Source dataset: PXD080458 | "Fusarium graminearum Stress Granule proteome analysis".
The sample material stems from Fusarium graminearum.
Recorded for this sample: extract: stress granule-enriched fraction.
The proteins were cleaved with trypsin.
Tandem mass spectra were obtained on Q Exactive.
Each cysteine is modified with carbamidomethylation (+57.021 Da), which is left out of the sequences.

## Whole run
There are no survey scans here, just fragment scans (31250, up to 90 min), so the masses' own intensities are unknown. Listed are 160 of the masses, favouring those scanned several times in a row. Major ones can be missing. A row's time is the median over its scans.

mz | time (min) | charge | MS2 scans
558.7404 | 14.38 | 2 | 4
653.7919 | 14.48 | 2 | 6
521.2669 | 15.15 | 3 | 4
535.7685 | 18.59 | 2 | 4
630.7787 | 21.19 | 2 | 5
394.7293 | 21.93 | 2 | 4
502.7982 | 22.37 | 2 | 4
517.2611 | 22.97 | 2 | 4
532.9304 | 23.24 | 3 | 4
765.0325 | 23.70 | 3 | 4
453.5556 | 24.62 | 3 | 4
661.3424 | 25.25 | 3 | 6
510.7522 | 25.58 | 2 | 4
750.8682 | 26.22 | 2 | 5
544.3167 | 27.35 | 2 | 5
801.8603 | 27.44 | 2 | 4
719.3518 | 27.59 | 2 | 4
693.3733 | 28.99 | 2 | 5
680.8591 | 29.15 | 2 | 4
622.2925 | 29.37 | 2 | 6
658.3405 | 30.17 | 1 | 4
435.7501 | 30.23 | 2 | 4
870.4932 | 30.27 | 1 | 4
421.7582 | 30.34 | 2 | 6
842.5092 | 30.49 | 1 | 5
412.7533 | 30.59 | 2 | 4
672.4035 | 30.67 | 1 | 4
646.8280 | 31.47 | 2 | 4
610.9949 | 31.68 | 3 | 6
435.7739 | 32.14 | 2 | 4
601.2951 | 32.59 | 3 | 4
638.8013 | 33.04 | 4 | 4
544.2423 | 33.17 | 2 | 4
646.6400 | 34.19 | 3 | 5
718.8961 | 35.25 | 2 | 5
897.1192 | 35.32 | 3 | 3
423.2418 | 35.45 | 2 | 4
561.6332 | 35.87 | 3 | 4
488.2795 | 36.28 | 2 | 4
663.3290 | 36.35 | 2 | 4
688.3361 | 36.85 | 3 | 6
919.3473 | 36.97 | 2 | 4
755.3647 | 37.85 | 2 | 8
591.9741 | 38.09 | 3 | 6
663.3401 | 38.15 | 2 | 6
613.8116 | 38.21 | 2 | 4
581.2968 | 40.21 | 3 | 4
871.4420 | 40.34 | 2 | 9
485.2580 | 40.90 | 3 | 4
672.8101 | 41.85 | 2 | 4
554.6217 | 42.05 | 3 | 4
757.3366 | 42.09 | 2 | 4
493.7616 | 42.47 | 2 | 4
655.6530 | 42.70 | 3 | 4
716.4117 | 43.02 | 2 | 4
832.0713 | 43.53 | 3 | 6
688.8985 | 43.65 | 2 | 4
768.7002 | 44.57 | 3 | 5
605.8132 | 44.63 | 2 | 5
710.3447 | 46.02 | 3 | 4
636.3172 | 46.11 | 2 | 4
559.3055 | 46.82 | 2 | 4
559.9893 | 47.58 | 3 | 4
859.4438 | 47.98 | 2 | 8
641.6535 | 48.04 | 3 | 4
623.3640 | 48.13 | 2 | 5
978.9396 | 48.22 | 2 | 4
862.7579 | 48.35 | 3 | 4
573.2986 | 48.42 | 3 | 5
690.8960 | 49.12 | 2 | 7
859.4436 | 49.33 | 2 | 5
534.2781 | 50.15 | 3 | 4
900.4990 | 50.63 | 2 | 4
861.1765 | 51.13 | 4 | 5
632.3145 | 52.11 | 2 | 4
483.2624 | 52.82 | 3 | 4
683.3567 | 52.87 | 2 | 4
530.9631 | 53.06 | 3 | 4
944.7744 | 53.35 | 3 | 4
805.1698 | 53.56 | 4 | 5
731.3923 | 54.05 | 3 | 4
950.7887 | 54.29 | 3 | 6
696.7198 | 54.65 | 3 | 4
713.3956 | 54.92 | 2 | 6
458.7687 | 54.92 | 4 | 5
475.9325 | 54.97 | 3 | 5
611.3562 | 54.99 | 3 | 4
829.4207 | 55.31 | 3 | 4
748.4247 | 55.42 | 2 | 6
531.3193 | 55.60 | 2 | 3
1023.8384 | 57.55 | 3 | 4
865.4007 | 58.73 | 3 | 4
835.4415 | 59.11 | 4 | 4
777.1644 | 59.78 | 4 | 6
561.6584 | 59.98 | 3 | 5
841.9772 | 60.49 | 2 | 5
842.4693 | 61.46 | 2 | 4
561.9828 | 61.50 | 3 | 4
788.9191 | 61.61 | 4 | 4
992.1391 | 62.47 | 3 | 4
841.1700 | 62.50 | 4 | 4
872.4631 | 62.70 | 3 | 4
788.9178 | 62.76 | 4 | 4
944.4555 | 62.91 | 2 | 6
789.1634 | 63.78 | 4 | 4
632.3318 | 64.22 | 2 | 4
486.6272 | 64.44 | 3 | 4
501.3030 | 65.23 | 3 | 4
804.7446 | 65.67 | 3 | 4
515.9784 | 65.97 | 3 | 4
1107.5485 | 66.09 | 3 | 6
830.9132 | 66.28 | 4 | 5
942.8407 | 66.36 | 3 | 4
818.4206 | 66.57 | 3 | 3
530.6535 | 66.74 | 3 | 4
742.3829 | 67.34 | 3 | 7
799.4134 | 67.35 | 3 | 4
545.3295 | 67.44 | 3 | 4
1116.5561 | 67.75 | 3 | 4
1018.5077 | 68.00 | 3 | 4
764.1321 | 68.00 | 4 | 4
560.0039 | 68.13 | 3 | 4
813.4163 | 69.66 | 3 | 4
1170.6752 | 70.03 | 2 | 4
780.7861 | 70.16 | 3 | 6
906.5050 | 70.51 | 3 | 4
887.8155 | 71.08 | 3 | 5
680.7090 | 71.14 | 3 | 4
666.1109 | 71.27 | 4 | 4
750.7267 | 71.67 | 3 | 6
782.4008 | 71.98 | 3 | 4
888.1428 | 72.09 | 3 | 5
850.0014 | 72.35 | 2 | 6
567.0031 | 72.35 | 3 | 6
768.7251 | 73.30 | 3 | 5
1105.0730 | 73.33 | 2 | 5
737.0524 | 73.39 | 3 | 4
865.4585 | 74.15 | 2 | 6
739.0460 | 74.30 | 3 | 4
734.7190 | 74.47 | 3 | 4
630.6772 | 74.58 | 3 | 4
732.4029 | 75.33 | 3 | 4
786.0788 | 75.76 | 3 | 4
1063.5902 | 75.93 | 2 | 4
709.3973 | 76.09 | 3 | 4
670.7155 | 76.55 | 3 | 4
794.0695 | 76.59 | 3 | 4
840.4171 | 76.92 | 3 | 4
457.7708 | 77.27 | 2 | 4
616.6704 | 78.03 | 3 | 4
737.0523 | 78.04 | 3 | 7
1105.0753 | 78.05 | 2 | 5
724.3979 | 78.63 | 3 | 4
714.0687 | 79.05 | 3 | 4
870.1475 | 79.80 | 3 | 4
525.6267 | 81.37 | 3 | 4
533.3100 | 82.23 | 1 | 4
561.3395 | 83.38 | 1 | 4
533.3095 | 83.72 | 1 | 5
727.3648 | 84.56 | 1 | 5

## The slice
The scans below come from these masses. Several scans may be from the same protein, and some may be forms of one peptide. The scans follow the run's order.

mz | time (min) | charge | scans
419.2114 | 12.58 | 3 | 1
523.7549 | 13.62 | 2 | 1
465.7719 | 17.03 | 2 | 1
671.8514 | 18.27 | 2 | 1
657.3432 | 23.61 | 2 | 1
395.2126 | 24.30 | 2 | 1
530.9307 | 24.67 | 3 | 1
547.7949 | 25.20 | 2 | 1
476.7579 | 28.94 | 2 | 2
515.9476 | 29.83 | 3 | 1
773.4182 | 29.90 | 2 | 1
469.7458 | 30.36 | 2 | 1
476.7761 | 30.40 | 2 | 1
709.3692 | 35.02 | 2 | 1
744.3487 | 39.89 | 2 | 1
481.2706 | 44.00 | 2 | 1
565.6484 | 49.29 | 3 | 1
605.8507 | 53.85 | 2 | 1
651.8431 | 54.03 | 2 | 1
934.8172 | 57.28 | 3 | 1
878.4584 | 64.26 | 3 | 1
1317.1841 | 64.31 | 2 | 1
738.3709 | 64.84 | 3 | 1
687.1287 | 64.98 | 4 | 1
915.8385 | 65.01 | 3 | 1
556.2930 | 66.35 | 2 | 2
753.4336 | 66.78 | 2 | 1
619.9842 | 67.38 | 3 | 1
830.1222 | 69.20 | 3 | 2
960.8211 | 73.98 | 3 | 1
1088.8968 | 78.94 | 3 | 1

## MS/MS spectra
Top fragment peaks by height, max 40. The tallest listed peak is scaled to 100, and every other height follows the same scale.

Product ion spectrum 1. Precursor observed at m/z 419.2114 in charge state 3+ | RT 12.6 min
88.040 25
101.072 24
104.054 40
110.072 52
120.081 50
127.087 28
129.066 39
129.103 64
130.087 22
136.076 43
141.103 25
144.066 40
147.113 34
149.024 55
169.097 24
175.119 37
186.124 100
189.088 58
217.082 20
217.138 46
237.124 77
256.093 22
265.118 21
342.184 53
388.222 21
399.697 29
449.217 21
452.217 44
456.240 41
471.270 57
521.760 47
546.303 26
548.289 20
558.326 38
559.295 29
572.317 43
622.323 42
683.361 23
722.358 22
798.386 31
Peak labels: none made
Putative IDs: unassigned

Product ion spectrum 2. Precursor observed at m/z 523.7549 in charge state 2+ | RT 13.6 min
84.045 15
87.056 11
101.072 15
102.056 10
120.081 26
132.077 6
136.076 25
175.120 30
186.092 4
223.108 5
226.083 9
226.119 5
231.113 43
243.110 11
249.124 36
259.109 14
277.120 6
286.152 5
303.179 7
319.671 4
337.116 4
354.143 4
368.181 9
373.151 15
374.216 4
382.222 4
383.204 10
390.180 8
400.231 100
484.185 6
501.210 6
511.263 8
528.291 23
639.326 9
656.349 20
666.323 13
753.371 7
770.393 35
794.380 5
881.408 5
Peak labels: y1 +R = 175.12; y2 +Q = 303.18; y3 +P = 400.23; y4 +Q = 528.29; y5 +Q = 656.35; y6 +N = 770.39; b2 +EF = 277.12; y2-NH3 = 286.15; y3-H2O = 382.22; y3-NH3 = 383.20; y4-NH3 = 511.26; y5-NH3 = 639.33; y6-NH3 = 753.37; b2-H2O = 259.11; b3-H2O = 373.15; b4-H2O = 501.21; a1 = 102.06; a2 = 249.12; internal-QP = 226.12; internal-NQ = 243.11; internal-FNQ = 390.18; immonium E-H2O = 84.05; immonium N = 87.06; immonium Q = 101.07; immonium F = 120.08
Putative IDs: {"EFNQQPQR": "confident"}
Protein: Ribosome recycling factor domain-containing protein (FUG_LOCUS258057, A0A2H3HD52, Gibberella zeae)

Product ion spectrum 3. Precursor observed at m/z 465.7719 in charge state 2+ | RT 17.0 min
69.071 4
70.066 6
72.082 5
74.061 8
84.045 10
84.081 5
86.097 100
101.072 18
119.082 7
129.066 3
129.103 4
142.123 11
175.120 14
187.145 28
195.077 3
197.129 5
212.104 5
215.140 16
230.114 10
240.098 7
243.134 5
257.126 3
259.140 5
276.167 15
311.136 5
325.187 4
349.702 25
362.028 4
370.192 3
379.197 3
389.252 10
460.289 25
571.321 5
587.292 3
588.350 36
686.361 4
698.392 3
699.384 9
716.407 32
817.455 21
Peak labels: y1 +R = 175.12; y2 +T = 276.17; y3 +I = 389.25; y4 +A = 460.29; y5 +Q = 588.35; y6 +Q = 716.41; y7 +T = 817.46; b2 +IT = 215.14; y2-NH3 = 259.14; y5-NH3 = 571.32; y6-H2O = 698.39; y6-NH3 = 699.38; y6-H2O++ = 349.70; b2-H2O = 197.13; b3-H2O = 325.19; a2 = 187.15; internal-TQ-H2O = 212.10; internal-TQ = 230.11; internal-QQ = 257.13; immonium T = 74.06; immonium Q-NH3 = 84.05; immonium L/I = 86.10; immonium Q = 101.07
Putative IDs: {"ITQQAITR": "confident"}
Protein: Chromosome 2, complete genome (FGRAMPH1_01T09357, I1S993, Gibberella zeae)

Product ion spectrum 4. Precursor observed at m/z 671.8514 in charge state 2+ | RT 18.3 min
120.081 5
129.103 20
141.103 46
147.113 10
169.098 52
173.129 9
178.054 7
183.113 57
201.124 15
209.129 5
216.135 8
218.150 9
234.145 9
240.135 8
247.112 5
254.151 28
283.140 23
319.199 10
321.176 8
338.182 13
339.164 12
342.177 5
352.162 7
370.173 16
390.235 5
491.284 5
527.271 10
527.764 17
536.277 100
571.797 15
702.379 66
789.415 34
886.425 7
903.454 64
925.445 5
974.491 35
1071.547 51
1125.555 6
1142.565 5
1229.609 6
Peak labels: y1 +K = 147.11; y2 +A = 218.15; y3 +T = 319.20; y4 +A = 390.24; y5 +T = 491.28; y7 +PN = 702.38; y8 +S = 789.42; y9 +N = 903.45; y10 +A = 974.49; y11 +P = 1071.55; y11++ = 536.28; y12++ +A = 571.80; y13 +S = 1229.61; b2 +IS = 201.12; b12 = 1125.56; y1-H2O = 129.10; y9-NH3 = 886.43; y11-H2O++ = 527.27; y11-NH3++ = 527.76; b2-H2O = 183.11; b3-H2O = 254.15; a2 = 173.13; internal-AP-CO = 141.10; internal-AP = 169.10; internal-APA = 240.14; internal-PAN = 283.14; internal-PANS = 370.17
Putative IDs: {"ISAPANSPNTATAK": "confident"}
Protein: Ribosome recycling factor domain-containing protein (FUG_LOCUS258057, A0A2H3HD52, Gibberella zeae)

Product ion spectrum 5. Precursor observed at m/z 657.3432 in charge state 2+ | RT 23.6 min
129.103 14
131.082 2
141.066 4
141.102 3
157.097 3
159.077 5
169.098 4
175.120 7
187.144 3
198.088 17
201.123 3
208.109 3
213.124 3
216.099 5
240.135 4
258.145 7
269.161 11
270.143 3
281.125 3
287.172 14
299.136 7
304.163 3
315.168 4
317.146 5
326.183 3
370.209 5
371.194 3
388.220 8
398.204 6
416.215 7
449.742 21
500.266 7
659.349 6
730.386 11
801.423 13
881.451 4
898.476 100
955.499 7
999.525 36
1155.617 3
Peak labels: y1 +R = 175.12; y2 +E = 304.16; y5 +NQI = 659.35; y6 +A = 730.39; y7 +A = 801.42; y8 +P = 898.48; y8++ = 449.74; y9 +T = 999.53; y9++ = 500.27; y11 +GV = 1155.62; b2 +GT = 159.08; b3 +G = 216.10; b4 +V = 315.17; b5 +T = 416.22; y8-NH3 = 881.45; b2-H2O = 141.07; b3-H2O = 198.09; b5-H2O = 398.20; a2 = 131.08; a4 = 287.17; a5 = 388.22; internal-GV-CO = 129.10; internal-PA-CO = 141.10; internal-GV = 157.10; internal-PA = 169.10; internal-VT = 201.12; internal-PAA = 240.14; internal-TGV = 258.15; internal-QIE = 371.19
Putative IDs: {"GTGVTPAANQIER": "confident"}
Protein: NADP-dependent oxidoreductase domain-containing protein (FUG_LOCUS211449, A0A2H3GWQ3, Gibberella zeae)

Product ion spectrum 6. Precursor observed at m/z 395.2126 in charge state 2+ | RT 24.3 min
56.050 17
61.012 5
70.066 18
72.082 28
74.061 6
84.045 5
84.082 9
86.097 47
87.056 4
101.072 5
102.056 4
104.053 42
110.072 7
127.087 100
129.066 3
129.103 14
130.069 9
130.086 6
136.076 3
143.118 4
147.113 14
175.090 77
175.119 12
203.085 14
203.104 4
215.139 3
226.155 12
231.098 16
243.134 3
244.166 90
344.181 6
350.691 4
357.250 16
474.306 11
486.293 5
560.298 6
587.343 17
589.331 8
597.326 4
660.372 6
Peak labels: y1 +K = 147.11; y2 +P = 244.17; y3 +L = 357.25; y4 +E = 486.29; y5 +T = 587.34; b2 +AM = 203.09; y1-H2O = 129.10; y1-NH3 = 130.09; y2-H2O = 226.16; y6-H2O++ = 350.69; a2 = 175.09; internal-TE-CO = 203.10; internal-EL-CO = 215.14; internal-TE = 231.10; internal-EL = 243.13; internal-TEL = 344.18; immonium P = 70.07; immonium T = 74.06; immonium E-H2O = 84.05; immonium K-NH3 = 84.08; immonium L/I = 86.10; immonium E = 102.06; immonium M = 104.05
Putative IDs: {"AMTELPK": "confident"}
Protein: NADP-dependent oxidoreductase domain-containing protein (FUG_LOCUS211449, A0A2H3GWQ3, Gibberella zeae)

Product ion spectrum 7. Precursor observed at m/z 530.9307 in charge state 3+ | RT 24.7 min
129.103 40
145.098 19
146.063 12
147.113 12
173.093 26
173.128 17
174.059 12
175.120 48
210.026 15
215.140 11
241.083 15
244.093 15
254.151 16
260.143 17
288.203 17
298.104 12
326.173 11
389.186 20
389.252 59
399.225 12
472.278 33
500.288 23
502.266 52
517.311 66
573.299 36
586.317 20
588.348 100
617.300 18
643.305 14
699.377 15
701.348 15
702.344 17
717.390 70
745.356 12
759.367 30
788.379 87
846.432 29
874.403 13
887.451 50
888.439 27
Peak labels: y1 +R = 175.12; y2 +I = 288.20; y3 +T = 389.25; y4 +Q = 517.31; y5 +A = 588.35; y6 +E = 717.39; y7 +E = 846.43; b2 +MK = 260.14; b3 +E = 389.19; b4 +I = 502.27; b5 +D = 617.30; b6 +Q = 745.36; b7 +E = 874.40; y4-NH3 = 500.29; y6-H2O = 699.38; internal-TI = 215.14; internal-DQ = 244.09
Putative IDs: {"MKEIDQEEAQTIR": "confident"}
Protein: Ribosome recycling factor domain-containing protein (FUG_LOCUS258057, A0A2H3HD52, Gibberella zeae)

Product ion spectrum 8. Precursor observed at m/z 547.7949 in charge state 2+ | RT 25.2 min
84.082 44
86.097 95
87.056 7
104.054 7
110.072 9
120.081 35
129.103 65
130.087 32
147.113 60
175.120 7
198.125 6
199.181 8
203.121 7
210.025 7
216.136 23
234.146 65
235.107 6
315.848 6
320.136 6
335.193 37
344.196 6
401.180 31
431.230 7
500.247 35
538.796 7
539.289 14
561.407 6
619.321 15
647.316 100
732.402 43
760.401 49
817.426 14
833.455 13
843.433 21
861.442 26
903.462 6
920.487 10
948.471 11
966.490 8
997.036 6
Peak labels: y1 +K = 147.11; y2 +S = 234.15; y3 +T = 335.19; b3 +RED = 401.18; b4 +V = 500.25; b5 +F = 647.32; b6 +I = 760.40; b7 +T = 861.44; b7++ = 431.23; b8 +S = 948.47; y1-H2O = 129.10; y1-NH3 = 130.09; y2-H2O = 216.14; b7-H2O = 843.43; a5 = 619.32; a6 = 732.40; a7 = 833.46; a8 = 920.49; parent-H2O++ = 538.80; parent-NH3++ = 539.29; immonium K-NH3 = 84.08; immonium L/I = 86.10; immonium F = 120.08
Putative IDs: {"REDVFITSK": "confident"}
Protein: NADP-dependent oxidoreductase domain-containing protein (FUG_LOCUS211449, A0A2H3GWQ3, Gibberella zeae)

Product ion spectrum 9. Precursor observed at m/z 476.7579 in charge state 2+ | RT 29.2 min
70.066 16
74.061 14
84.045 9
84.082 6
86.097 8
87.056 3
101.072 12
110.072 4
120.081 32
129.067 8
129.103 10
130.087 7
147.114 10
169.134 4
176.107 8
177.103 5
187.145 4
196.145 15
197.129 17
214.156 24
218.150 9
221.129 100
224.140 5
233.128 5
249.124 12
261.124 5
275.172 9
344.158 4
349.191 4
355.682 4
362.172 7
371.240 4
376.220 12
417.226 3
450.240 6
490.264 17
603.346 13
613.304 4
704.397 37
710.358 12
Peak labels: y1 +K = 147.11; y2 +A = 218.15; y3 +G = 275.17; y4 +T = 376.22; y5 +N = 490.26; y6 +L = 603.35; y7 +T = 704.40; b2 +TF = 249.12; y1-H2O = 129.10; y1-NH3 = 130.09; y8-H2O++ = 417.23; a1 = 74.06; a2 = 221.13; internal-GA-CO = 101.07; internal-GA = 129.07; internal-NTGA = 344.16; immonium K-NH3 = 84.08; immonium L/I = 86.10; immonium N = 87.06; immonium F = 120.08
Putative IDs: {"TFTLNTGAK": "confident"}
Protein: NADP-dependent oxidoreductase domain-containing protein (FUG_LOCUS211449, A0A2H3GWQ3, Gibberella zeae)
Probably mixed in: QIPYTMAK, 2+, precursor 476.25. Ions: y3 = 349.19; y4 = 450.24; y5 = 613.30; y6 = 710.36

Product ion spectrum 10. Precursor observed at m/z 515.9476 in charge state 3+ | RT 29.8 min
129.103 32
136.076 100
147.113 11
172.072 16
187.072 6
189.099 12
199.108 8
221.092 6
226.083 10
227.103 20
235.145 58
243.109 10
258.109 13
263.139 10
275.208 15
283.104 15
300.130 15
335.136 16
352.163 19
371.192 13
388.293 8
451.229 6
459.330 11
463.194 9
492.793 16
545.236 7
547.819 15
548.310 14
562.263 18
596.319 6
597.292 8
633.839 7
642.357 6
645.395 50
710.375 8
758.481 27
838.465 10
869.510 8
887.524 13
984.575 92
Peak labels: y1 +K = 147.11; y2 +K = 275.21; y3 +L = 388.29; y4 +A = 459.33; y6 +GE = 645.40; y7 +I = 758.48; y8 +E = 887.52; y9 +P = 984.58; y9++ = 492.79; y12++ +GNQ = 642.36; b2 +VY = 263.14; b5 +GNQ = 562.26; y1-H2O = 129.10; y8-H2O = 869.51; y10-H2O++ = 547.82; y10-NH3++ = 548.31; y12-NH3++ = 633.84; b5-NH3 = 545.24; a2 = 235.15; internal-GN = 172.07; internal-GE = 187.07; internal-PE-CO = 199.11; internal-YG = 221.09; internal-PE = 227.10; internal-NQ = 243.11; internal-GEA = 258.11; internal-GNQ = 300.13; internal-YGN = 335.14; internal-IGEA = 371.19; internal-YGNQ = 463.19; internal-PEIGEA = 597.29; immonium Y = 136.08
Putative IDs: {"VYGNQPEIGEALKK": "confident"}
Protein: NADP-dependent oxidoreductase domain-containing protein (FUG_LOCUS211449, A0A2H3GWQ3, Gibberella zeae)

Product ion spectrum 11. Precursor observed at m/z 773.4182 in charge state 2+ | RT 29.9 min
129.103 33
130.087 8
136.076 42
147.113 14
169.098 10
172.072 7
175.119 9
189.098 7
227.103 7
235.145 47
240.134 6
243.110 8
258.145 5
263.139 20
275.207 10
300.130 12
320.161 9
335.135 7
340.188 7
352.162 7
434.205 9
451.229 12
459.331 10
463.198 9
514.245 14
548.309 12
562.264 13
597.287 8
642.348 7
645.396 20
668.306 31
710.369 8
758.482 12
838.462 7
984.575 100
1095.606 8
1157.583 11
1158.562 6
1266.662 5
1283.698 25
The same neutral mass as scan 10, in a different charge state and at about the same time. Recurring here: that scan's b5, y1, y2, y4, y6, y7, y9 and y12++.
Peak labels: y1 +K = 147.11; y2 +K = 275.21; y4 +AL = 459.33; y6 +GE = 645.40; y7 +I = 758.48; y9 +PE = 984.58; y12 +GNQ = 1283.70; y12++ = 642.35; b2 +VY = 263.14; b3 +G = 320.16; b4 +N = 434.21; b5 +Q = 562.26; y1-H2O = 129.10; y1-NH3 = 130.09; y10-NH3 = 1095.61; y10-NH3++ = 548.31; y12-NH3 = 1266.66; a2 = 235.15; internal-GN = 172.07; internal-PE = 227.10; internal-NQ = 243.11; internal-GNQ = 300.13; internal-YGN = 335.14; internal-PEI = 340.19; internal-YGNQ = 463.20; internal-PEIGEA = 597.29; immonium Y = 136.08
Putative IDs: {"VYGNQPEIGEALKK": "confident"}
Protein: NADP-dependent oxidoreductase domain-containing protein (FUG_LOCUS211449, A0A2H3GWQ3, Gibberella zeae)

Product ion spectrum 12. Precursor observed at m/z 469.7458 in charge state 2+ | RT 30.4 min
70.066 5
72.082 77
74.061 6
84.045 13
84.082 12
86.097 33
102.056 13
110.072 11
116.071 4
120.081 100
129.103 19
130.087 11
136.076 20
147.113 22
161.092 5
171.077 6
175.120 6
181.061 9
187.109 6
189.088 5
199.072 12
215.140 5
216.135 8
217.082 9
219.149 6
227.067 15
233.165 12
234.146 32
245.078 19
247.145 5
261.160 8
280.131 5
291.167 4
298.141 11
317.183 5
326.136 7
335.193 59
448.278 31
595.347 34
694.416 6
Compared with scan 8, the neutral mass is about 156.10 Da lighter. Shared peaks include scan 8's y1, y2 and y3. Moved by the same mass: scan 8's b3 to 245.08 (b2 here).
Peak labels: y1 +K = 147.11; y2 +S = 234.15; y3 +T = 335.19; y4 +I = 448.28; y5 +F = 595.35; y6 +V = 694.42; b2 +ED = 245.08; y1-H2O = 129.10; y1-NH3 = 130.09; y2-H2O = 216.14; y3-H2O = 317.18; b2-H2O = 227.07; b3-H2O = 326.14; a1 = 102.06; a2 = 217.08; internal-TS-CO = 161.09; internal-TS-H2O = 171.08; internal-TS = 189.09; internal-IT = 215.14; internal-VF-CO = 219.15; internal-FI-CO = 233.17; internal-VF = 247.15; internal-FI = 261.16; immonium V = 72.08; immonium T = 74.06; immonium E-H2O = 84.05; immonium K-NH3 = 84.08; immonium L/I = 86.10; immonium F = 120.08
Putative IDs: {"EDVFITSK": "confident"}
Protein: NADP-dependent oxidoreductase domain-containing protein (FUG_LOCUS211449, A0A2H3GWQ3, Gibberella zeae)

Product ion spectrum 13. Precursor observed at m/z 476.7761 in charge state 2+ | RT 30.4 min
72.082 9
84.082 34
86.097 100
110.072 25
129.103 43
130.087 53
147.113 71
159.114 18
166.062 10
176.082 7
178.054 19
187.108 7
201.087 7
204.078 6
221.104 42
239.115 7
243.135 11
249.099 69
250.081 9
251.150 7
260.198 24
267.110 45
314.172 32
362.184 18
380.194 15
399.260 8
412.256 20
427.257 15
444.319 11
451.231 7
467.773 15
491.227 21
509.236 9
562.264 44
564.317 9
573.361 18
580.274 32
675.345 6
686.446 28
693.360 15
Peak labels: y1 +K = 147.11; y2 +I = 260.20; y4 +AL = 444.32; y5 +E = 573.36; y6 +L = 686.45; y7++ +H = 412.26; b2 +EH = 267.11; b3 +L = 380.19; b4 +E = 509.24; b5 +A = 580.27; b6 +L = 693.36; y1-H2O = 129.10; y1-NH3 = 130.09; b2-H2O = 249.10; b3-H2O = 362.18; b4-H2O = 491.23; b5-H2O = 562.26; b6-H2O = 675.35; a2 = 239.12; parent-H2O++ = 467.77; internal-EA = 201.09; internal-LE = 243.14; internal-HL = 251.15; internal-LEA = 314.17; internal-LEAL = 427.26; internal-HLEA = 451.23; immonium K-NH3 = 84.08; immonium L/I = 86.10; immonium H = 110.07
Putative IDs: {"EHLEALIK": "confident"}
Protein: NADP-dependent oxidoreductase domain-containing protein (FUG_LOCUS211449, A0A2H3GWQ3, Gibberella zeae)

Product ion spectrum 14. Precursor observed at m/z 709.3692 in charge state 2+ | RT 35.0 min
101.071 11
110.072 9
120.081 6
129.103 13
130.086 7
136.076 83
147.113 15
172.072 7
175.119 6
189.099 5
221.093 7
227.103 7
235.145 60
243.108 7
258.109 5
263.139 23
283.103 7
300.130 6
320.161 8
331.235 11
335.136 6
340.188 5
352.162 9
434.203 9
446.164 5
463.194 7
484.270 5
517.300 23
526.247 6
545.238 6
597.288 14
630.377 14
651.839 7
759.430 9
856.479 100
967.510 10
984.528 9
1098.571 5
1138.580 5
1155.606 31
Compared with scan 10, the neutral mass is about 128.10 Da lighter. Shared peaks include that scan's b2 and y1. Shifted by that mass: scan 10's y4 to 331.24 (y3 here), y6 to 517.30 (y5 here), y7 to 630.38 (y6 here), y8 to 759.43 (y7 here), y9 to 856.48 (y8 here).
Peak labels: y1 +K = 147.11; y3 +AL = 331.24; y5 +GE = 517.30; y6 +I = 630.38; y7 +E = 759.43; y8 +P = 856.48; y9 +Q = 984.53; y10 +N = 1098.57; y11 +G = 1155.61; b2 +VY = 263.14; b3 +G = 320.16; b4 +N = 434.20; y1-H2O = 129.10; y1-NH3 = 130.09; y9-NH3 = 967.51; y11-NH3 = 1138.58; b5-NH3 = 545.24; a2 = 235.15; internal-GN = 172.07; internal-YG = 221.09; internal-PE = 227.10; internal-NQ = 243.11; internal-GEA = 258.11; internal-GNQ = 300.13; internal-YGN = 335.14; internal-PEI = 340.19; internal-YGNQ = 463.19; internal-PEIGEA = 597.29; immonium Q = 101.07; immonium Y = 136.08
Putative IDs: {"VYGNQPEIGEALK": "confident"}
Protein: NADP-dependent oxidoreductase domain-containing protein (FUG_LOCUS211449, A0A2H3GWQ3, Gibberella zeae)

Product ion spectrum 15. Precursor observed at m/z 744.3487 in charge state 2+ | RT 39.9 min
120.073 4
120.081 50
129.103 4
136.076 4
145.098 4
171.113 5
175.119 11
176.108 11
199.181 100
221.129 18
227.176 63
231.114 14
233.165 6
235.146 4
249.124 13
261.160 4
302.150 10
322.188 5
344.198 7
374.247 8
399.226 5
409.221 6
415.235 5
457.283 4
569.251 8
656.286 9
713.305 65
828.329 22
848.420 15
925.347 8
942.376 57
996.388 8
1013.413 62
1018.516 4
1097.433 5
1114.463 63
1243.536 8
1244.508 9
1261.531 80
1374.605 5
Peak labels: y1 +R = 175.12; y2 +F = 322.19; y3 +S = 409.22; y4 +C = 569.25; y5 +S = 656.29; y6 +G = 713.31; y7 +D = 828.33; y8 +N = 942.38; y9 +A = 1013.41; y10 +T = 1114.46; y11 +F = 1261.53; y12 +I = 1374.61; b2 +II = 227.18; b3 +F = 374.25; y8-NH3 = 925.35; y9-NH3 = 996.39; y10-NH3 = 1097.43; y11-NH3 = 1244.51; b4-H2O = 457.28; a2 = 199.18; internal-FT-CO = 221.13; internal-FT-H2O = 231.11; internal-IF-CO = 233.17; internal-FT = 249.12; internal-IF = 261.16; immonium F = 120.08
Putative IDs: {"IIFTANDGSCSFR": "confident"}
Protein: Chromosome 2, complete genome (FGRAMPH1_01T09357, I1S993, Gibberella zeae)

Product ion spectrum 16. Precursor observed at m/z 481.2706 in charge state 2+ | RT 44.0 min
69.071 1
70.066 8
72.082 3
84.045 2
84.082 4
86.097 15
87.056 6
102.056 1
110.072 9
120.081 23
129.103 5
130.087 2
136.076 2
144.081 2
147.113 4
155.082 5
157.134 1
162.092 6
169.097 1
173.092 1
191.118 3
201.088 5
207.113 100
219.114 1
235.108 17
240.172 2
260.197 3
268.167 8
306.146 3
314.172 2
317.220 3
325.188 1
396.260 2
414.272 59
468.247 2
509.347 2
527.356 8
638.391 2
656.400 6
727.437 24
Peak labels: y1 +K = 147.11; y2 +L = 260.20; y3 +G = 317.22; y4 +P = 414.27; y5 +I = 527.36; y6 +E = 656.40; y7 +A = 727.44; b2 +SF = 235.11; b3 +A = 306.15; y1-H2O = 129.10; y1-NH3 = 130.09; y4-H2O = 396.26; y6-H2O = 638.39; a2 = 207.11; internal-PG = 155.08; internal-AE-CO = 173.09; internal-FA-CO = 191.12; internal-AE = 201.09; internal-FA = 219.11; internal-IPG = 268.17; internal-AEI = 314.17; immonium P = 70.07; immonium E-H2O = 84.05; immonium K-NH3 = 84.08; immonium L/I = 86.10; immonium E = 102.06; immonium F = 120.08
Putative IDs: {"SFAEIPGLK": "confident"}
Protein: NADP-dependent oxidoreductase domain-containing protein (FUG_LOCUS211449, A0A2H3GWQ3, Gibberella zeae)

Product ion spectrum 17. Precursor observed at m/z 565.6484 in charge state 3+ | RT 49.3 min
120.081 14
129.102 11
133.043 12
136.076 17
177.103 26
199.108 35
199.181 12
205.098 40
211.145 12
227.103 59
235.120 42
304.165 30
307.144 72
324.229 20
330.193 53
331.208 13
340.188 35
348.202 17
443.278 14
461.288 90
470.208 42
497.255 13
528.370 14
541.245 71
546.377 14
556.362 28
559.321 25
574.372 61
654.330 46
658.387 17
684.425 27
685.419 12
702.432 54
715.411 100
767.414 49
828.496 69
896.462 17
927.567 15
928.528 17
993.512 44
Peak labels: y2 +CK = 307.14; y3 +Y = 470.21; y4 +A = 541.25; y5 +I = 654.33; y6 +L = 767.41; y7 +E = 896.46; y8 +P = 993.51; y8++ = 497.26; b2 +HP = 235.12; b3 +L = 348.20; b4 +L = 461.29; b5 +I = 574.37; b6 +Q = 702.43; b8 +PE = 928.53; y1-H2O = 129.10; b3-H2O = 330.19; b4-H2O = 443.28; b5-H2O = 556.36; b6-H2O = 684.43; a5 = 546.38; internal-PE-CO = 199.11; internal-PL = 211.15; internal-PE = 227.10; internal-PLL = 324.23; internal-PEL = 340.19; immonium C(cam) = 133.04; immonium Y = 136.08
Putative IDs: {"HPLLIQPELIAYCK": "confident"}
Protein: NADP-dependent oxidoreductase domain-containing protein (FUG_LOCUS211449, A0A2H3GWQ3, Gibberella zeae)
Probably mixed in: GFVIGVVEGVR, 2+, precursor 566.33. Ions: b2 = 205.10; b3 = 304.17; y3 = 331.21; y5 = 559.32; y6 = 658.39; y7 = 715.41; y8 = 828.50; y9 = 927.57

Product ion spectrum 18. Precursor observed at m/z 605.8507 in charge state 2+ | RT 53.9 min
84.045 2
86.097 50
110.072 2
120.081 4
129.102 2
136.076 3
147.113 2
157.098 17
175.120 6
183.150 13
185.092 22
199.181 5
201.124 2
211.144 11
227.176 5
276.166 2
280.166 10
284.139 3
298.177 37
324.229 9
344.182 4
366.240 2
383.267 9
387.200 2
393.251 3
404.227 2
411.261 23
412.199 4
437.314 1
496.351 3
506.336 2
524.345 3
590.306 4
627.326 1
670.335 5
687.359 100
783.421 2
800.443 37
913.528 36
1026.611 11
Peak labels: y1 +R = 175.12; y2 +T = 276.17; y3 +Q = 404.23; y4 +W = 590.31; y5 +P = 687.36; y5++ = 344.18; y6 +L = 800.44; y7 +L = 913.53; y8 +I = 1026.61; b2 +SP = 185.09; b3 +I = 298.18; b4 +L = 411.26; b5 +L = 524.35; y3-NH3 = 387.20; y5-NH3 = 670.34; y6-NH3 = 783.42; b3-H2O = 280.17; b4-H2O = 393.25; b5-H2O = 506.34; a2 = 157.10; a4 = 383.27; a5 = 496.35; internal-PI-CO = 183.15; internal-IL-CO = 199.18; internal-PI = 211.14; internal-IL = 227.18; internal-PW = 284.14; internal-PIL = 324.23; internal-PWQ = 412.20; internal-PILL = 437.31; immonium Q-NH3 = 84.05; immonium L/I = 86.10
Putative IDs: {"SPILLPWQTR": "confident"}
Protein: Chromosome 2, complete genome (FGRAMPH1_01T09357, I1S993, Gibberella zeae)

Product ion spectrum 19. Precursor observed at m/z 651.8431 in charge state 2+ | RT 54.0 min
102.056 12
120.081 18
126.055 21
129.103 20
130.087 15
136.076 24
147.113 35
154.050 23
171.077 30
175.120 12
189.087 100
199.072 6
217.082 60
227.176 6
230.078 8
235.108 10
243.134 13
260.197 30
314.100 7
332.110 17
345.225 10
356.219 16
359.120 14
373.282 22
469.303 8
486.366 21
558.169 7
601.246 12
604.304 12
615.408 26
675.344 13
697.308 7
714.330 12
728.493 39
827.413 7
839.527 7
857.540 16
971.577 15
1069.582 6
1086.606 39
Peak labels: y1 +K = 147.11; y2 +L = 260.20; y3 +L = 373.28; y4 +L = 486.37; y5 +E = 615.41; y6 +L = 728.49; y7 +E = 857.54; y8 +N = 971.58; y9 +D = 1086.61; b2 +SE = 217.08; b3 +D = 332.11; y1-H2O = 129.10; y1-NH3 = 130.09; y7-H2O = 839.53; y9-NH3 = 1069.58; b2-H2O = 199.07; b3-H2O = 314.10; b5-NH3 = 558.17; a2 = 189.09; internal-LL = 227.18; internal-DN = 230.08; internal-EL = 243.13; internal-LEL = 356.22; internal-EDN = 359.12; internal-LELL = 469.30; immonium E = 102.06
Putative IDs: {"SEDNELELLLK": "confident"}
Protein: Ribosome recycling factor domain-containing protein (FUG_LOCUS258057, A0A2H3HD52, Gibberella zeae)

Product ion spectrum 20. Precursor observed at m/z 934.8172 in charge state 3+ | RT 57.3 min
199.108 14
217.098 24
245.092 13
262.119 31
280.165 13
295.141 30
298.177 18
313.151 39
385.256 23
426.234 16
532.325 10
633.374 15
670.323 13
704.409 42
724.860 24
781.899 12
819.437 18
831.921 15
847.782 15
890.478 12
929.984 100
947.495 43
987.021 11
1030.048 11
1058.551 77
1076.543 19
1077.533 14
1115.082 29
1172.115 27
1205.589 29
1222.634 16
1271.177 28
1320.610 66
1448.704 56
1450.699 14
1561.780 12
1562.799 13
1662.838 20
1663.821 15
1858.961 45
Peak labels: y3 +PLR = 385.26; y4 +F = 532.33; y5 +T = 633.37; y6 +A = 704.41; y7 +D = 819.44; y8 +A = 890.48; y9 +G = 947.50; y10 +E = 1076.54; y11 +E = 1205.59; y12 +D = 1320.61; y13 +K = 1448.70; y13++ = 724.86; y14 +I = 1561.78; y15 +T = 1662.84; y15++ = 831.92; y17 +PV = 1858.96; y17++ = 929.98; y19++ +SL = 1030.05; y20++ +G = 1058.55; y21++ +L = 1115.08; y22++ +N = 1172.12; y23++ +T = 1222.63; y24++ +P = 1271.18; y24+++ = 847.78; b2 +FN = 262.12; b2-NH3 = 245.09; b6-NH3 = 670.32; internal-PT = 199.11; internal-SLP-H2O = 280.17; internal-NPT-H2O = 295.14; internal-SLP = 298.18; internal-NPT = 313.15; internal-PTNL = 426.23
Putative IDs: {"FNPTNLGSLPVTIKDEEGADATFPLR": "confident"}
Protein: Ribosome recycling factor domain-containing protein (FUG_LOCUS258057, A0A2H3HD52, Gibberella zeae)

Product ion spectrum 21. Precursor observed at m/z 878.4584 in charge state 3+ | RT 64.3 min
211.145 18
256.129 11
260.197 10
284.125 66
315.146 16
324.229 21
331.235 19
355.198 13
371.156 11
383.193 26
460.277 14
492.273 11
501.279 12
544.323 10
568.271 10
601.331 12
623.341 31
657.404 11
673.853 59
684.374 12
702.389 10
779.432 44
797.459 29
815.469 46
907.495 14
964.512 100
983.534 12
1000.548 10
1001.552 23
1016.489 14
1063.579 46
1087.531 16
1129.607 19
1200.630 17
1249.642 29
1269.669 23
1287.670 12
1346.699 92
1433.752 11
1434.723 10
Peak labels: y2 +LK = 260.20; y3 +A = 331.24; y4 +E = 460.28; y5 +Y = 623.34; y7 +GV = 779.43; y8 +Q = 907.50; y9 +G = 964.51; y10 +V = 1063.58; y12 +GE = 1249.64; y13 +P = 1346.70; y13++ = 673.85; b2 +IP = 211.15; b3 +L = 324.23; b6 +LGY = 657.40; b8 +GT = 815.47; b9 +W = 1001.55; b10 +Q = 1129.61; b12 +AS = 1287.67; b8-H2O = 797.46; b9-H2O = 983.53; b12-H2O = 1269.67; internal-ASP = 256.13; internal-PGE = 284.13; internal-WQ = 315.15; internal-SPGE = 371.16; internal-PGEV = 383.19; internal-PGEVGQ = 568.27
Putative IDs: {"IPLLGYGTWQASPGEVGQGVYEALK": "confident"}
Protein: NADP-dependent oxidoreductase domain-containing protein (FUG_LOCUS211449, A0A2H3GWQ3, Gibberella zeae)

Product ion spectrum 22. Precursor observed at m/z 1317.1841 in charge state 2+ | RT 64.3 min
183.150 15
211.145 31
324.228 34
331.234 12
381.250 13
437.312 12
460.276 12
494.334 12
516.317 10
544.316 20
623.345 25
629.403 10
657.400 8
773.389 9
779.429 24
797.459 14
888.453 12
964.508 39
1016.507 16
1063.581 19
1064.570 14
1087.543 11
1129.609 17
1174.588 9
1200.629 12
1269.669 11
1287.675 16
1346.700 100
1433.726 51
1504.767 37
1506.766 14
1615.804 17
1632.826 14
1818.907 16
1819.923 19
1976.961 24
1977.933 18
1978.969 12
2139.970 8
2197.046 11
The same neutral mass as scan 21, in a different charge state and at about the same time. Shared peaks include scan 21's b12, y3, y4, y5, y7, y9, y10 and y13.
Peak labels: y3 +ALK = 331.23; y4 +E = 460.28; y5 +Y = 623.35; y7 +GV = 779.43; y9 +GQ = 964.51; y10 +V = 1063.58; y13 +PGE = 1346.70; y14 +S = 1433.73; y15 +A = 1504.77; y16 +Q = 1632.83; y17 +W = 1818.91; y19 +GT = 1976.96; y21 +GY = 2197.05; b2 +IP = 211.15; b3 +L = 324.23; b4 +L = 437.31; b5 +G = 494.33; b6 +Y = 657.40; b10 = 1129.61; b11 +A = 1200.63; b12 +S = 1287.68; y16-NH3 = 1615.80; b8-H2O = 797.46; b12-H2O = 1269.67; a2 = 183.15; a6 = 629.40; internal-PLLG = 381.25; internal-PLLGY = 544.32; y17 isotope = 1819.92
Putative IDs: {"IPLLGYGTWQASPGEVGQGVYEALK": "confident"}
Protein: NADP-dependent oxidoreductase domain-containing protein (FUG_LOCUS211449, A0A2H3GWQ3, Gibberella zeae)

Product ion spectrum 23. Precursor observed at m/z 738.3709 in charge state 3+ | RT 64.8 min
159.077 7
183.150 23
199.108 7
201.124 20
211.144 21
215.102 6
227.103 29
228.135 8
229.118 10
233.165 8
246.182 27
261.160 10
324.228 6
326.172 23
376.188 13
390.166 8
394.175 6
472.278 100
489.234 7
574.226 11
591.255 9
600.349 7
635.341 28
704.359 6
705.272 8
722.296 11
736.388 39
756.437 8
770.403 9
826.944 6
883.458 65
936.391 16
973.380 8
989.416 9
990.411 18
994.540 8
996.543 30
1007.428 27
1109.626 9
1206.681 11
Peak labels: y2 +VK = 246.18; y4 +PE = 472.28; y5 +Y = 635.34; y6 +T = 736.39; y7 +F = 883.46; y8 +L = 996.54; y9 +L = 1109.63; y10 +P = 1206.68; b2 +SA = 159.08; b6 = 591.26; b7 +M = 722.30; b9 +VD = 936.39; b10 +A = 1007.43; b6-NH3 = 574.23; b7-NH3 = 705.27; b10-H2O = 989.42; internal-PL-CO = 183.15; internal-PE-CO = 199.11; internal-EV-CO = 201.12; internal-PL = 211.14; internal-VD = 215.10; internal-PE = 227.10; internal-EV = 229.12; internal-LF-CO = 233.17; internal-LF = 261.16; internal-PLL = 324.23; internal-PEV = 326.17; internal-YPE = 390.17; internal-YPEV = 489.23
Putative IDs: {"SAFGNNMVDAPLLFTYPEVK": "confident"}
Protein: NADP-dependent oxidoreductase domain-containing protein (FUG_LOCUS211449, A0A2H3GWQ3, Gibberella zeae)

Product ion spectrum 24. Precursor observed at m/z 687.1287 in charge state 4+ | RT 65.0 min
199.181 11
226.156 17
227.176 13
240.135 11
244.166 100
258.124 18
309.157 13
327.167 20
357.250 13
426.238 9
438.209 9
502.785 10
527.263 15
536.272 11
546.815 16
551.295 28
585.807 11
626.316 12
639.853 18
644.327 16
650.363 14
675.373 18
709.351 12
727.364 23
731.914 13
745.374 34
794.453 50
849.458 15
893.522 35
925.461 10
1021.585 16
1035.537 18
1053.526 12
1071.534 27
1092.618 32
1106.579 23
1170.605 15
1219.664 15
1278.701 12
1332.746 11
Peak labels: y2 +PK = 244.17; y3 +I = 357.25; y8 = 794.45; y9 +V = 893.52; y10 +Q = 1021.59; y11 +A = 1092.62; y11++ = 546.82; y12 +W = 1278.70; y12++ = 639.85; y13++ +A = 675.37; y14++ +L = 731.91; b6 = 644.33; b7 +T = 745.37; b10 +PTQ = 1071.53; b10++ = 536.27; b11 +V = 1170.61; b11++ = 585.81; y2-H2O = 226.16; y10-NH3++ = 502.79; b2-H2O = 240.14; b6-H2O = 626.32; b7-H2O = 727.36; b9-H2O = 925.46; b10-H2O = 1053.53; b10-H2O++ = 527.26; internal-LL-CO = 199.18; internal-LL = 227.18; internal-AW = 258.12; internal-PTQ-H2O = 309.16; internal-PTQ = 327.17; internal-PTQV = 426.24
Putative IDs: {"EKGTEVTPTQVLLAWAQVGGHSVIPK": "confident"}
Protein: NADP-dependent oxidoreductase domain-containing protein (FUG_LOCUS211449, A0A2H3GWQ3, Gibberella zeae)

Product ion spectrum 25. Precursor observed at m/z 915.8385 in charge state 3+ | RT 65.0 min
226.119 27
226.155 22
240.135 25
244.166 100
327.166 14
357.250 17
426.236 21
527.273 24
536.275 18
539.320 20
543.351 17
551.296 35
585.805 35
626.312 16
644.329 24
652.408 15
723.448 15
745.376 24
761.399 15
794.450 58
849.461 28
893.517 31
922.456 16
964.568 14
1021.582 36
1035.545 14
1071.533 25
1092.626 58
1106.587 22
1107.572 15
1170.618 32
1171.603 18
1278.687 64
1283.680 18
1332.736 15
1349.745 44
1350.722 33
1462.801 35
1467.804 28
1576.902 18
Same neutral mass as scan 24, in a different charge state and at about the same time. Shared peaks include scan 24's b11++, y2, y3, y8, y9, y10, y11 and y12.
Peak labels: y2 +PK = 244.17; y3 +I = 357.25; y5 +SV = 543.35; y8 +GGH = 794.45; y9 +V = 893.52; y10 +Q = 1021.58; y11 +A = 1092.63; y12 +W = 1278.69; y13 +A = 1349.75; y14 +L = 1462.80; b6 = 644.33; b7 +T = 745.38; b10 +PTQ = 1071.53; b10++ = 536.28; b11 +V = 1170.62; b11++ = 585.81; b12 +L = 1283.68; b14 +LA = 1467.80; y2-H2O = 226.16; b2-H2O = 240.14; b6-H2O = 626.31; b10-H2O++ = 527.27; internal-PTQ = 327.17; internal-PTQV = 426.24; internal-PTQVL = 539.32; internal-PTQVLL = 652.41
Putative IDs: {"EKGTEVTPTQVLLAWAQVGGHSVIPK": "confident"}
Protein: NADP-dependent oxidoreductase domain-containing protein (FUG_LOCUS211449, A0A2H3GWQ3, Gibberella zeae)

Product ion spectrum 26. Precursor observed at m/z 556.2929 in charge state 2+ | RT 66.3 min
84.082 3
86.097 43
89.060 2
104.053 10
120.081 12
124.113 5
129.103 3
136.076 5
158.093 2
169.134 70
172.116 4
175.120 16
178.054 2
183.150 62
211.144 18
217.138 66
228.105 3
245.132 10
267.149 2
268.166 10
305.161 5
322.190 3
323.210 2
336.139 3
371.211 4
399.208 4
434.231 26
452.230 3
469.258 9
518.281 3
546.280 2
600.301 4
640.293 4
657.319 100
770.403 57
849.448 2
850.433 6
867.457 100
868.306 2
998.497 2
Peak labels: y1 +R = 175.12; y2 +F = 322.19; y3 +F = 469.26; y4 +M = 600.30; y5 +G = 657.32; y6 +L = 770.40; y7 +P = 867.46; y7++ = 434.23; y8 +M = 998.50; b2 +IM = 245.13; y1-NH3 = 158.09; y2-NH3 = 305.16; y3-NH3 = 452.23; y5-NH3 = 640.29; y7-NH3 = 850.43; a2 = 217.14; internal-PL-CO = 183.15; internal-PL = 211.14; internal-PLG = 268.17; internal-GMF = 336.14; internal-MPLG = 399.21; internal-PLGMF = 546.28; immonium L/I = 86.10; immonium M = 104.05; immonium F = 120.08
Putative IDs: {"IMPLGMFFR": "confident"}
Protein: Chromosome 2, complete genome (FGRAMPH1_01T09357, I1S993, Gibberella zeae)

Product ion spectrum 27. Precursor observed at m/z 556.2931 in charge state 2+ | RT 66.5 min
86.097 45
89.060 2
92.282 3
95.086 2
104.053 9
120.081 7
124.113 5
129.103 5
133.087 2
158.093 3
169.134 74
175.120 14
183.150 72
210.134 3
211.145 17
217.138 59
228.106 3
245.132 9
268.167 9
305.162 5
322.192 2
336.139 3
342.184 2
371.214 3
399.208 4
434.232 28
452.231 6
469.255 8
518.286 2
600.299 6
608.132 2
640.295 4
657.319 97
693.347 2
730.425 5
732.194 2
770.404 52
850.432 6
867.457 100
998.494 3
Same precursor as scan 26 and at about the same time. Shared peaks include scan 26's y2, y3, y4, y5, y6, y7, y7++ and y8.
Peak labels: y1 +R = 175.12; y2 +F = 322.19; y3 +F = 469.26; y4 +M = 600.30; y5 +G = 657.32; y6 +L = 770.40; y7 +P = 867.46; y7++ = 434.23; y8 +M = 998.49; b2 +IM = 245.13; b3 +P = 342.18; y1-NH3 = 158.09; y2-NH3 = 305.16; y3-NH3 = 452.23; y5-NH3 = 640.30; y7-NH3 = 850.43; a2 = 217.14; internal-PL-CO = 183.15; internal-PL = 211.15; internal-PLG = 268.17; internal-GMF = 336.14; internal-MPLG = 399.21; internal-PLGMFF = 693.35; immonium L/I = 86.10; immonium M = 104.05; immonium F = 120.08
Putative IDs: {"IMPLGMFFR": "confident"}
Protein: Chromosome 2, complete genome (FGRAMPH1_01T09357, I1S993, Gibberella zeae)

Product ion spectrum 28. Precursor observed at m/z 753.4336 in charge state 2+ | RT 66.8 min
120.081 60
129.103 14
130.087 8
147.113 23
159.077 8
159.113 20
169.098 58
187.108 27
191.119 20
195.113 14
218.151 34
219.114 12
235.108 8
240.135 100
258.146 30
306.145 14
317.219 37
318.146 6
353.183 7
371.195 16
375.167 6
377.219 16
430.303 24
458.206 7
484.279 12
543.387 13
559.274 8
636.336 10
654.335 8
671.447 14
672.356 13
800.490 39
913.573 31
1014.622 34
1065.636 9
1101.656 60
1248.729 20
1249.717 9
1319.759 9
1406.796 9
Peak labels: y1 +K = 147.11; y2 +A = 218.15; y3 +V = 317.22; y4 +I = 430.30; y5 +L = 543.39; y6 +Q = 671.45; y7 +E = 800.49; y8 +L = 913.57; y9 +T = 1014.62; y10 +S = 1101.66; y11 +F = 1248.73; y12 +A = 1319.76; y13 +S = 1406.80; b2 +VS = 187.11; b3 +A = 258.15; y1-H2O = 129.10; y1-NH3 = 130.09; b2-H2O = 169.10; b3-H2O = 240.14; a2 = 159.11; internal-SA = 159.08; internal-AF-CO = 191.12; internal-AF = 219.11; internal-FS = 235.11; internal-SAF = 306.15; internal-LEQ-H2O = 353.18; internal-LEQ = 371.20; internal-LEQL = 484.28; immonium F = 120.08
Putative IDs: {"VSAFSTLEQLIVAK": "confident"}
Protein: Chromosome 2, complete genome (FGRAMPH1_01T09357, I1S993, Gibberella zeae)

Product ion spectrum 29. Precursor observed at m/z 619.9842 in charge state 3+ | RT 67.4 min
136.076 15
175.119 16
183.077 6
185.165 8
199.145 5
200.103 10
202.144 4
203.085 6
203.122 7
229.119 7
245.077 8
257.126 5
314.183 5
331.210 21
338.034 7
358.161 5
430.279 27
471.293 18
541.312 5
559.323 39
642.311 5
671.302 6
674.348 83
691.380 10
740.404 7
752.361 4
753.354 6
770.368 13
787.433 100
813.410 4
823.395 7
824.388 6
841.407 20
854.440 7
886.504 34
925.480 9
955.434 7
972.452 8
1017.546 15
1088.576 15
Peak labels: y1 +R = 175.12; y3 +GV = 331.21; y4 +V = 430.28; y5 +E = 559.32; y6 +D = 674.35; y7 +L = 787.43; y8 +V = 886.50; y9 +M = 1017.55; y10 +A = 1088.58; b2 +AQ = 200.10; b3 +G = 257.13; b7 = 671.30; b8 +V = 770.37; b9 +A = 841.41; b10 +M = 972.45; y3-NH3 = 314.18; y5-H2O = 541.31; b2-NH3 = 183.08; b8-H2O = 752.36; b9-H2O = 823.40; b9-NH3 = 824.39; a9 = 813.41; internal-AM = 203.09; internal-LD = 229.12; internal-ED = 245.08; internal-LED = 358.16
Putative IDs: {"AQGLEDGVAMVLDEVGVR": "confident"}
Protein: Chromosome 2, complete genome (FGRAMPH1_01T09357, I1S993, Gibberella zeae)

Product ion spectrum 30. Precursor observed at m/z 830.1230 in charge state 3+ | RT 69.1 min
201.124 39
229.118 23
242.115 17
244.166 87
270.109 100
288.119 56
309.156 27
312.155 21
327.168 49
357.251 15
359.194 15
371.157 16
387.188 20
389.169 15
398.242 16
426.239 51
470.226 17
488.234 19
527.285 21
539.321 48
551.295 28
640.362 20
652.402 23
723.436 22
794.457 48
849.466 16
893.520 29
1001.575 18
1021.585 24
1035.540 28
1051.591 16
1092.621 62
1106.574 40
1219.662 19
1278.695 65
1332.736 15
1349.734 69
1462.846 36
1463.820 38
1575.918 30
Compared with scan 24, the neutral mass is about 257.14 Da lighter. Shared peaks include that scan's y2, y3, y8, y9, y10, y11 and y12. Shifted by that mass: that scan's b6 to 387.19 (b4 here), b7 to 488.23 (b5 here).
Peak labels: y2 +PK = 244.17; y3 +I = 357.25; y8 = 794.46; y9 +V = 893.52; y10 +Q = 1021.59; y11 +A = 1092.62; y12 +W = 1278.70; y13 +A = 1349.73; y15 +LL = 1575.92; y20++ = 1051.59; b3 +GTE = 288.12; b4 +V = 387.19; b5 +T = 488.23; b3-H2O = 270.11; b5-H2O = 470.23; a4 = 359.19; internal-VT = 201.12; internal-EV = 229.12; internal-PTQ-H2O = 309.16; internal-PTQ = 327.17; internal-PTQV = 426.24; internal-PTQVL = 539.32; internal-PTQVLL = 652.40
Putative IDs: {"GTEVTPTQVLLAWAQVGGHSVIPK": "confident"}
Protein: NADP-dependent oxidoreductase domain-containing protein (FUG_LOCUS211449, A0A2H3GWQ3, Gibberella zeae)

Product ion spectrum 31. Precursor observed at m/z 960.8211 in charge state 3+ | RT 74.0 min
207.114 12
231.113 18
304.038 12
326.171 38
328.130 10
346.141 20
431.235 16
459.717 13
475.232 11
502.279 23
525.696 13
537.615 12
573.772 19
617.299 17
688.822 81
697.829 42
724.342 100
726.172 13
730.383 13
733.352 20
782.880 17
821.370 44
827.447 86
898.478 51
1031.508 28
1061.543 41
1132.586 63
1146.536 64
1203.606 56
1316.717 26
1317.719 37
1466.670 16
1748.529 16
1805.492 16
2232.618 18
Peak labels: y3 +HFK = 431.24; y4 +A = 502.28; y5 +D = 617.30; y6 +I = 730.38; y7 +P = 827.45; y8 +A = 898.48; y9 +Y = 1061.54; y10 +A = 1132.59; y11 +A = 1203.61; y12 +I = 1316.72; b8 = 821.37; b10 +PL = 1031.51; b11 +D = 1146.54; internal-DPL = 326.17; y12 isotope = 1317.72
Putative IDs: {"VPAPDPEDPLDFTAVIAAYAPIDAHFK": "probable", "PVAPDPEDPLDFTAVIAAYAPIDAHFK": "unlikely"}
These differ by one swap of neighbours.
Protein: Ribosome recycling factor domain-containing protein (FUG_LOCUS258057, A0A2H3HD52, Gibberella zeae)

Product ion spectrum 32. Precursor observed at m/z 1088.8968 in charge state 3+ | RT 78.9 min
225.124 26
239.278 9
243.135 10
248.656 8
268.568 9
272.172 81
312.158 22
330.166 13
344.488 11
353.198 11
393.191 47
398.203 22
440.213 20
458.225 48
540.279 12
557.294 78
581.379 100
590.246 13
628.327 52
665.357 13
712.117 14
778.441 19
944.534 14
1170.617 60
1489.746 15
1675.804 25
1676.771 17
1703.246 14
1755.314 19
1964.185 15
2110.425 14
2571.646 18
Peak labels: y2 +PR = 272.17; y5 +PLV = 581.38; y10 = 1170.62; y13 +GFD = 1489.75; y15 +AD = 1675.80; b2 +[Acetyl]-SL = 243.14; b3 +S = 330.17; b4 +Q = 458.23; b5 +V = 557.29; b6 +A = 628.33; b2-H2O = 225.12; b3-H2O = 312.16; b4-H2O = 440.21; internal-APTQ = 398.20; internal-PETFD = 590.25
Putative IDs: {"[Acetyl]-SLSQVAAPTQAPAVLIADGFDPETFDPLVPR": "probable"}
Protein: Chromosome 2, complete genome (FGRAMPH1_01T09357, I1S993, Gibberella zeae)

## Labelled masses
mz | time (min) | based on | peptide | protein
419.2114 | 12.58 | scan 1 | no label | -
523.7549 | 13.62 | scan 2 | EFNQQPQR | Ribosome recycling factor domain-containing protein (A0A2H3HD52)
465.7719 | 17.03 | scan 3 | ITQQAITR | Chromosome 2, complete genome (I1S993)
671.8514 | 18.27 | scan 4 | ISAPANSPNTATAK | Ribosome recycling factor domain-containing protein (A0A2H3HD52)
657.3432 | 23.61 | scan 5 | GTGVTPAANQIER | NADP-dependent oxidoreductase domain-containing protein (A0A2H3GWQ3)
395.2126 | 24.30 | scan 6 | AMTELPK | NADP-dependent oxidoreductase domain-containing protein (A0A2H3GWQ3)
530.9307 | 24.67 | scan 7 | MKEIDQEEAQTIR | Ribosome recycling factor domain-containing protein (A0A2H3HD52)
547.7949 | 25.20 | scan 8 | REDVFITSK | NADP-dependent oxidoreductase domain-containing protein (A0A2H3GWQ3)
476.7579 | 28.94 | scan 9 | TFTLNTGAK | NADP-dependent oxidoreductase domain-containing protein (A0A2H3GWQ3)
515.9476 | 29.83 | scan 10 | VYGNQPEIGEALKK | NADP-dependent oxidoreductase domain-containing protein (A0A2H3GWQ3)
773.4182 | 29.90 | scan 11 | VYGNQPEIGEALKK | NADP-dependent oxidoreductase domain-containing protein (A0A2H3GWQ3)
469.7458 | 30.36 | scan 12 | EDVFITSK | NADP-dependent oxidoreductase domain-containing protein (A0A2H3GWQ3)
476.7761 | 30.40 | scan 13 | EHLEALIK | NADP-dependent oxidoreductase domain-containing protein (A0A2H3GWQ3)
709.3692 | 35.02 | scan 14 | VYGNQPEIGEALK | NADP-dependent oxidoreductase domain-containing protein (A0A2H3GWQ3)
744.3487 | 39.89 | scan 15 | IIFTANDGSCSFR | Chromosome 2, complete genome (I1S993)
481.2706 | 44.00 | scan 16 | SFAEIPGLK | NADP-dependent oxidoreductase domain-containing protein (A0A2H3GWQ3)
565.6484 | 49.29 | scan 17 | HPLLIQPELIAYCK | NADP-dependent oxidoreductase domain-containing protein (A0A2H3GWQ3)
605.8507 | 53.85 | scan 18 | SPILLPWQTR | Chromosome 2, complete genome (I1S993)
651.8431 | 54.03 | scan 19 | SEDNELELLLK | Ribosome recycling factor domain-containing protein (A0A2H3HD52)
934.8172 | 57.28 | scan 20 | FNPTNLGSLPVTIKDEEGADATFPLR | Ribosome recycling factor domain-containing protein (A0A2H3HD52)
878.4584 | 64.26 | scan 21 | IPLLGYGTWQASPGEVGQGVYEALK | NADP-dependent oxidoreductase domain-containing protein (A0A2H3GWQ3)
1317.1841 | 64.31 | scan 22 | IPLLGYGTWQASPGEVGQGVYEALK | NADP-dependent oxidoreductase domain-containing protein (A0A2H3GWQ3)
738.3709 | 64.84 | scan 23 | SAFGNNMVDAPLLFTYPEVK | NADP-dependent oxidoreductase domain-containing protein (A0A2H3GWQ3)
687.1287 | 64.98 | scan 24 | EKGTEVTPTQVLLAWAQVGGHSVIPK | NADP-dependent oxidoreductase domain-containing protein (A0A2H3GWQ3)
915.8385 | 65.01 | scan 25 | EKGTEVTPTQVLLAWAQVGGHSVIPK | NADP-dependent oxidoreductase domain-containing protein (A0A2H3GWQ3)
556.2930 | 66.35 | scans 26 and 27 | IMPLGMFFR | Chromosome 2, complete genome (I1S993)
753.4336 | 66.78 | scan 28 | VSAFSTLEQLIVAK | Chromosome 2, complete genome (I1S993)
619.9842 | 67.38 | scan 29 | AQGLEDGVAMVLDEVGVR | Chromosome 2, complete genome (I1S993)
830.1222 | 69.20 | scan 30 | GTEVTPTQVLLAWAQVGGHSVIPK | NADP-dependent oxidoreductase domain-containing protein (A0A2H3GWQ3)
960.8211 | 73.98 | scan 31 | VPAPDPEDPLDFTAVIAAYAPIDAHFK | Ribosome recycling factor domain-containing protein (A0A2H3HD52)
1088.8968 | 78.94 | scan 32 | [Acetyl]-SLSQVAAPTQAPAVLIADGFDPETFDPLVPR | Chromosome 2, complete genome (I1S993)

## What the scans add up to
- Scans 2, 4, 7, 19, 20 and 31: 6 peptides of Ribosome recycling factor domain-containing protein (FUG_LOCUS258057, A0A2H3HD52, Gibberella zeae). These scans cover residues 48-61, 77-103, 115-140, 175-193 and 257-269 of its 271 residues.
- Scans 3, 15, 18, 26, 27, 28, 29 and 32: 7 peptides of Chromosome 2, complete genome (FGRAMPH1_01T09357, I1S993, Gibberella zeae). These scans cover residues 2-59, 86-98, 248-261 and 284-301 of its 340 residues.
- Scans 5, 6, 8, 9, 10, 11, 12, 13, 14, 16, 17, 21, 22, 23, 24, 25 and 30: 14 peptides of NADP-dependent oxidoreductase domain-containing protein (FUG_LOCUS211449, A0A2H3GWQ3, Gibberella zeae). These scans cover residues 6-39, 50-81, 157-163, 177-211, 221-240 and 249-274 of its 338 residues.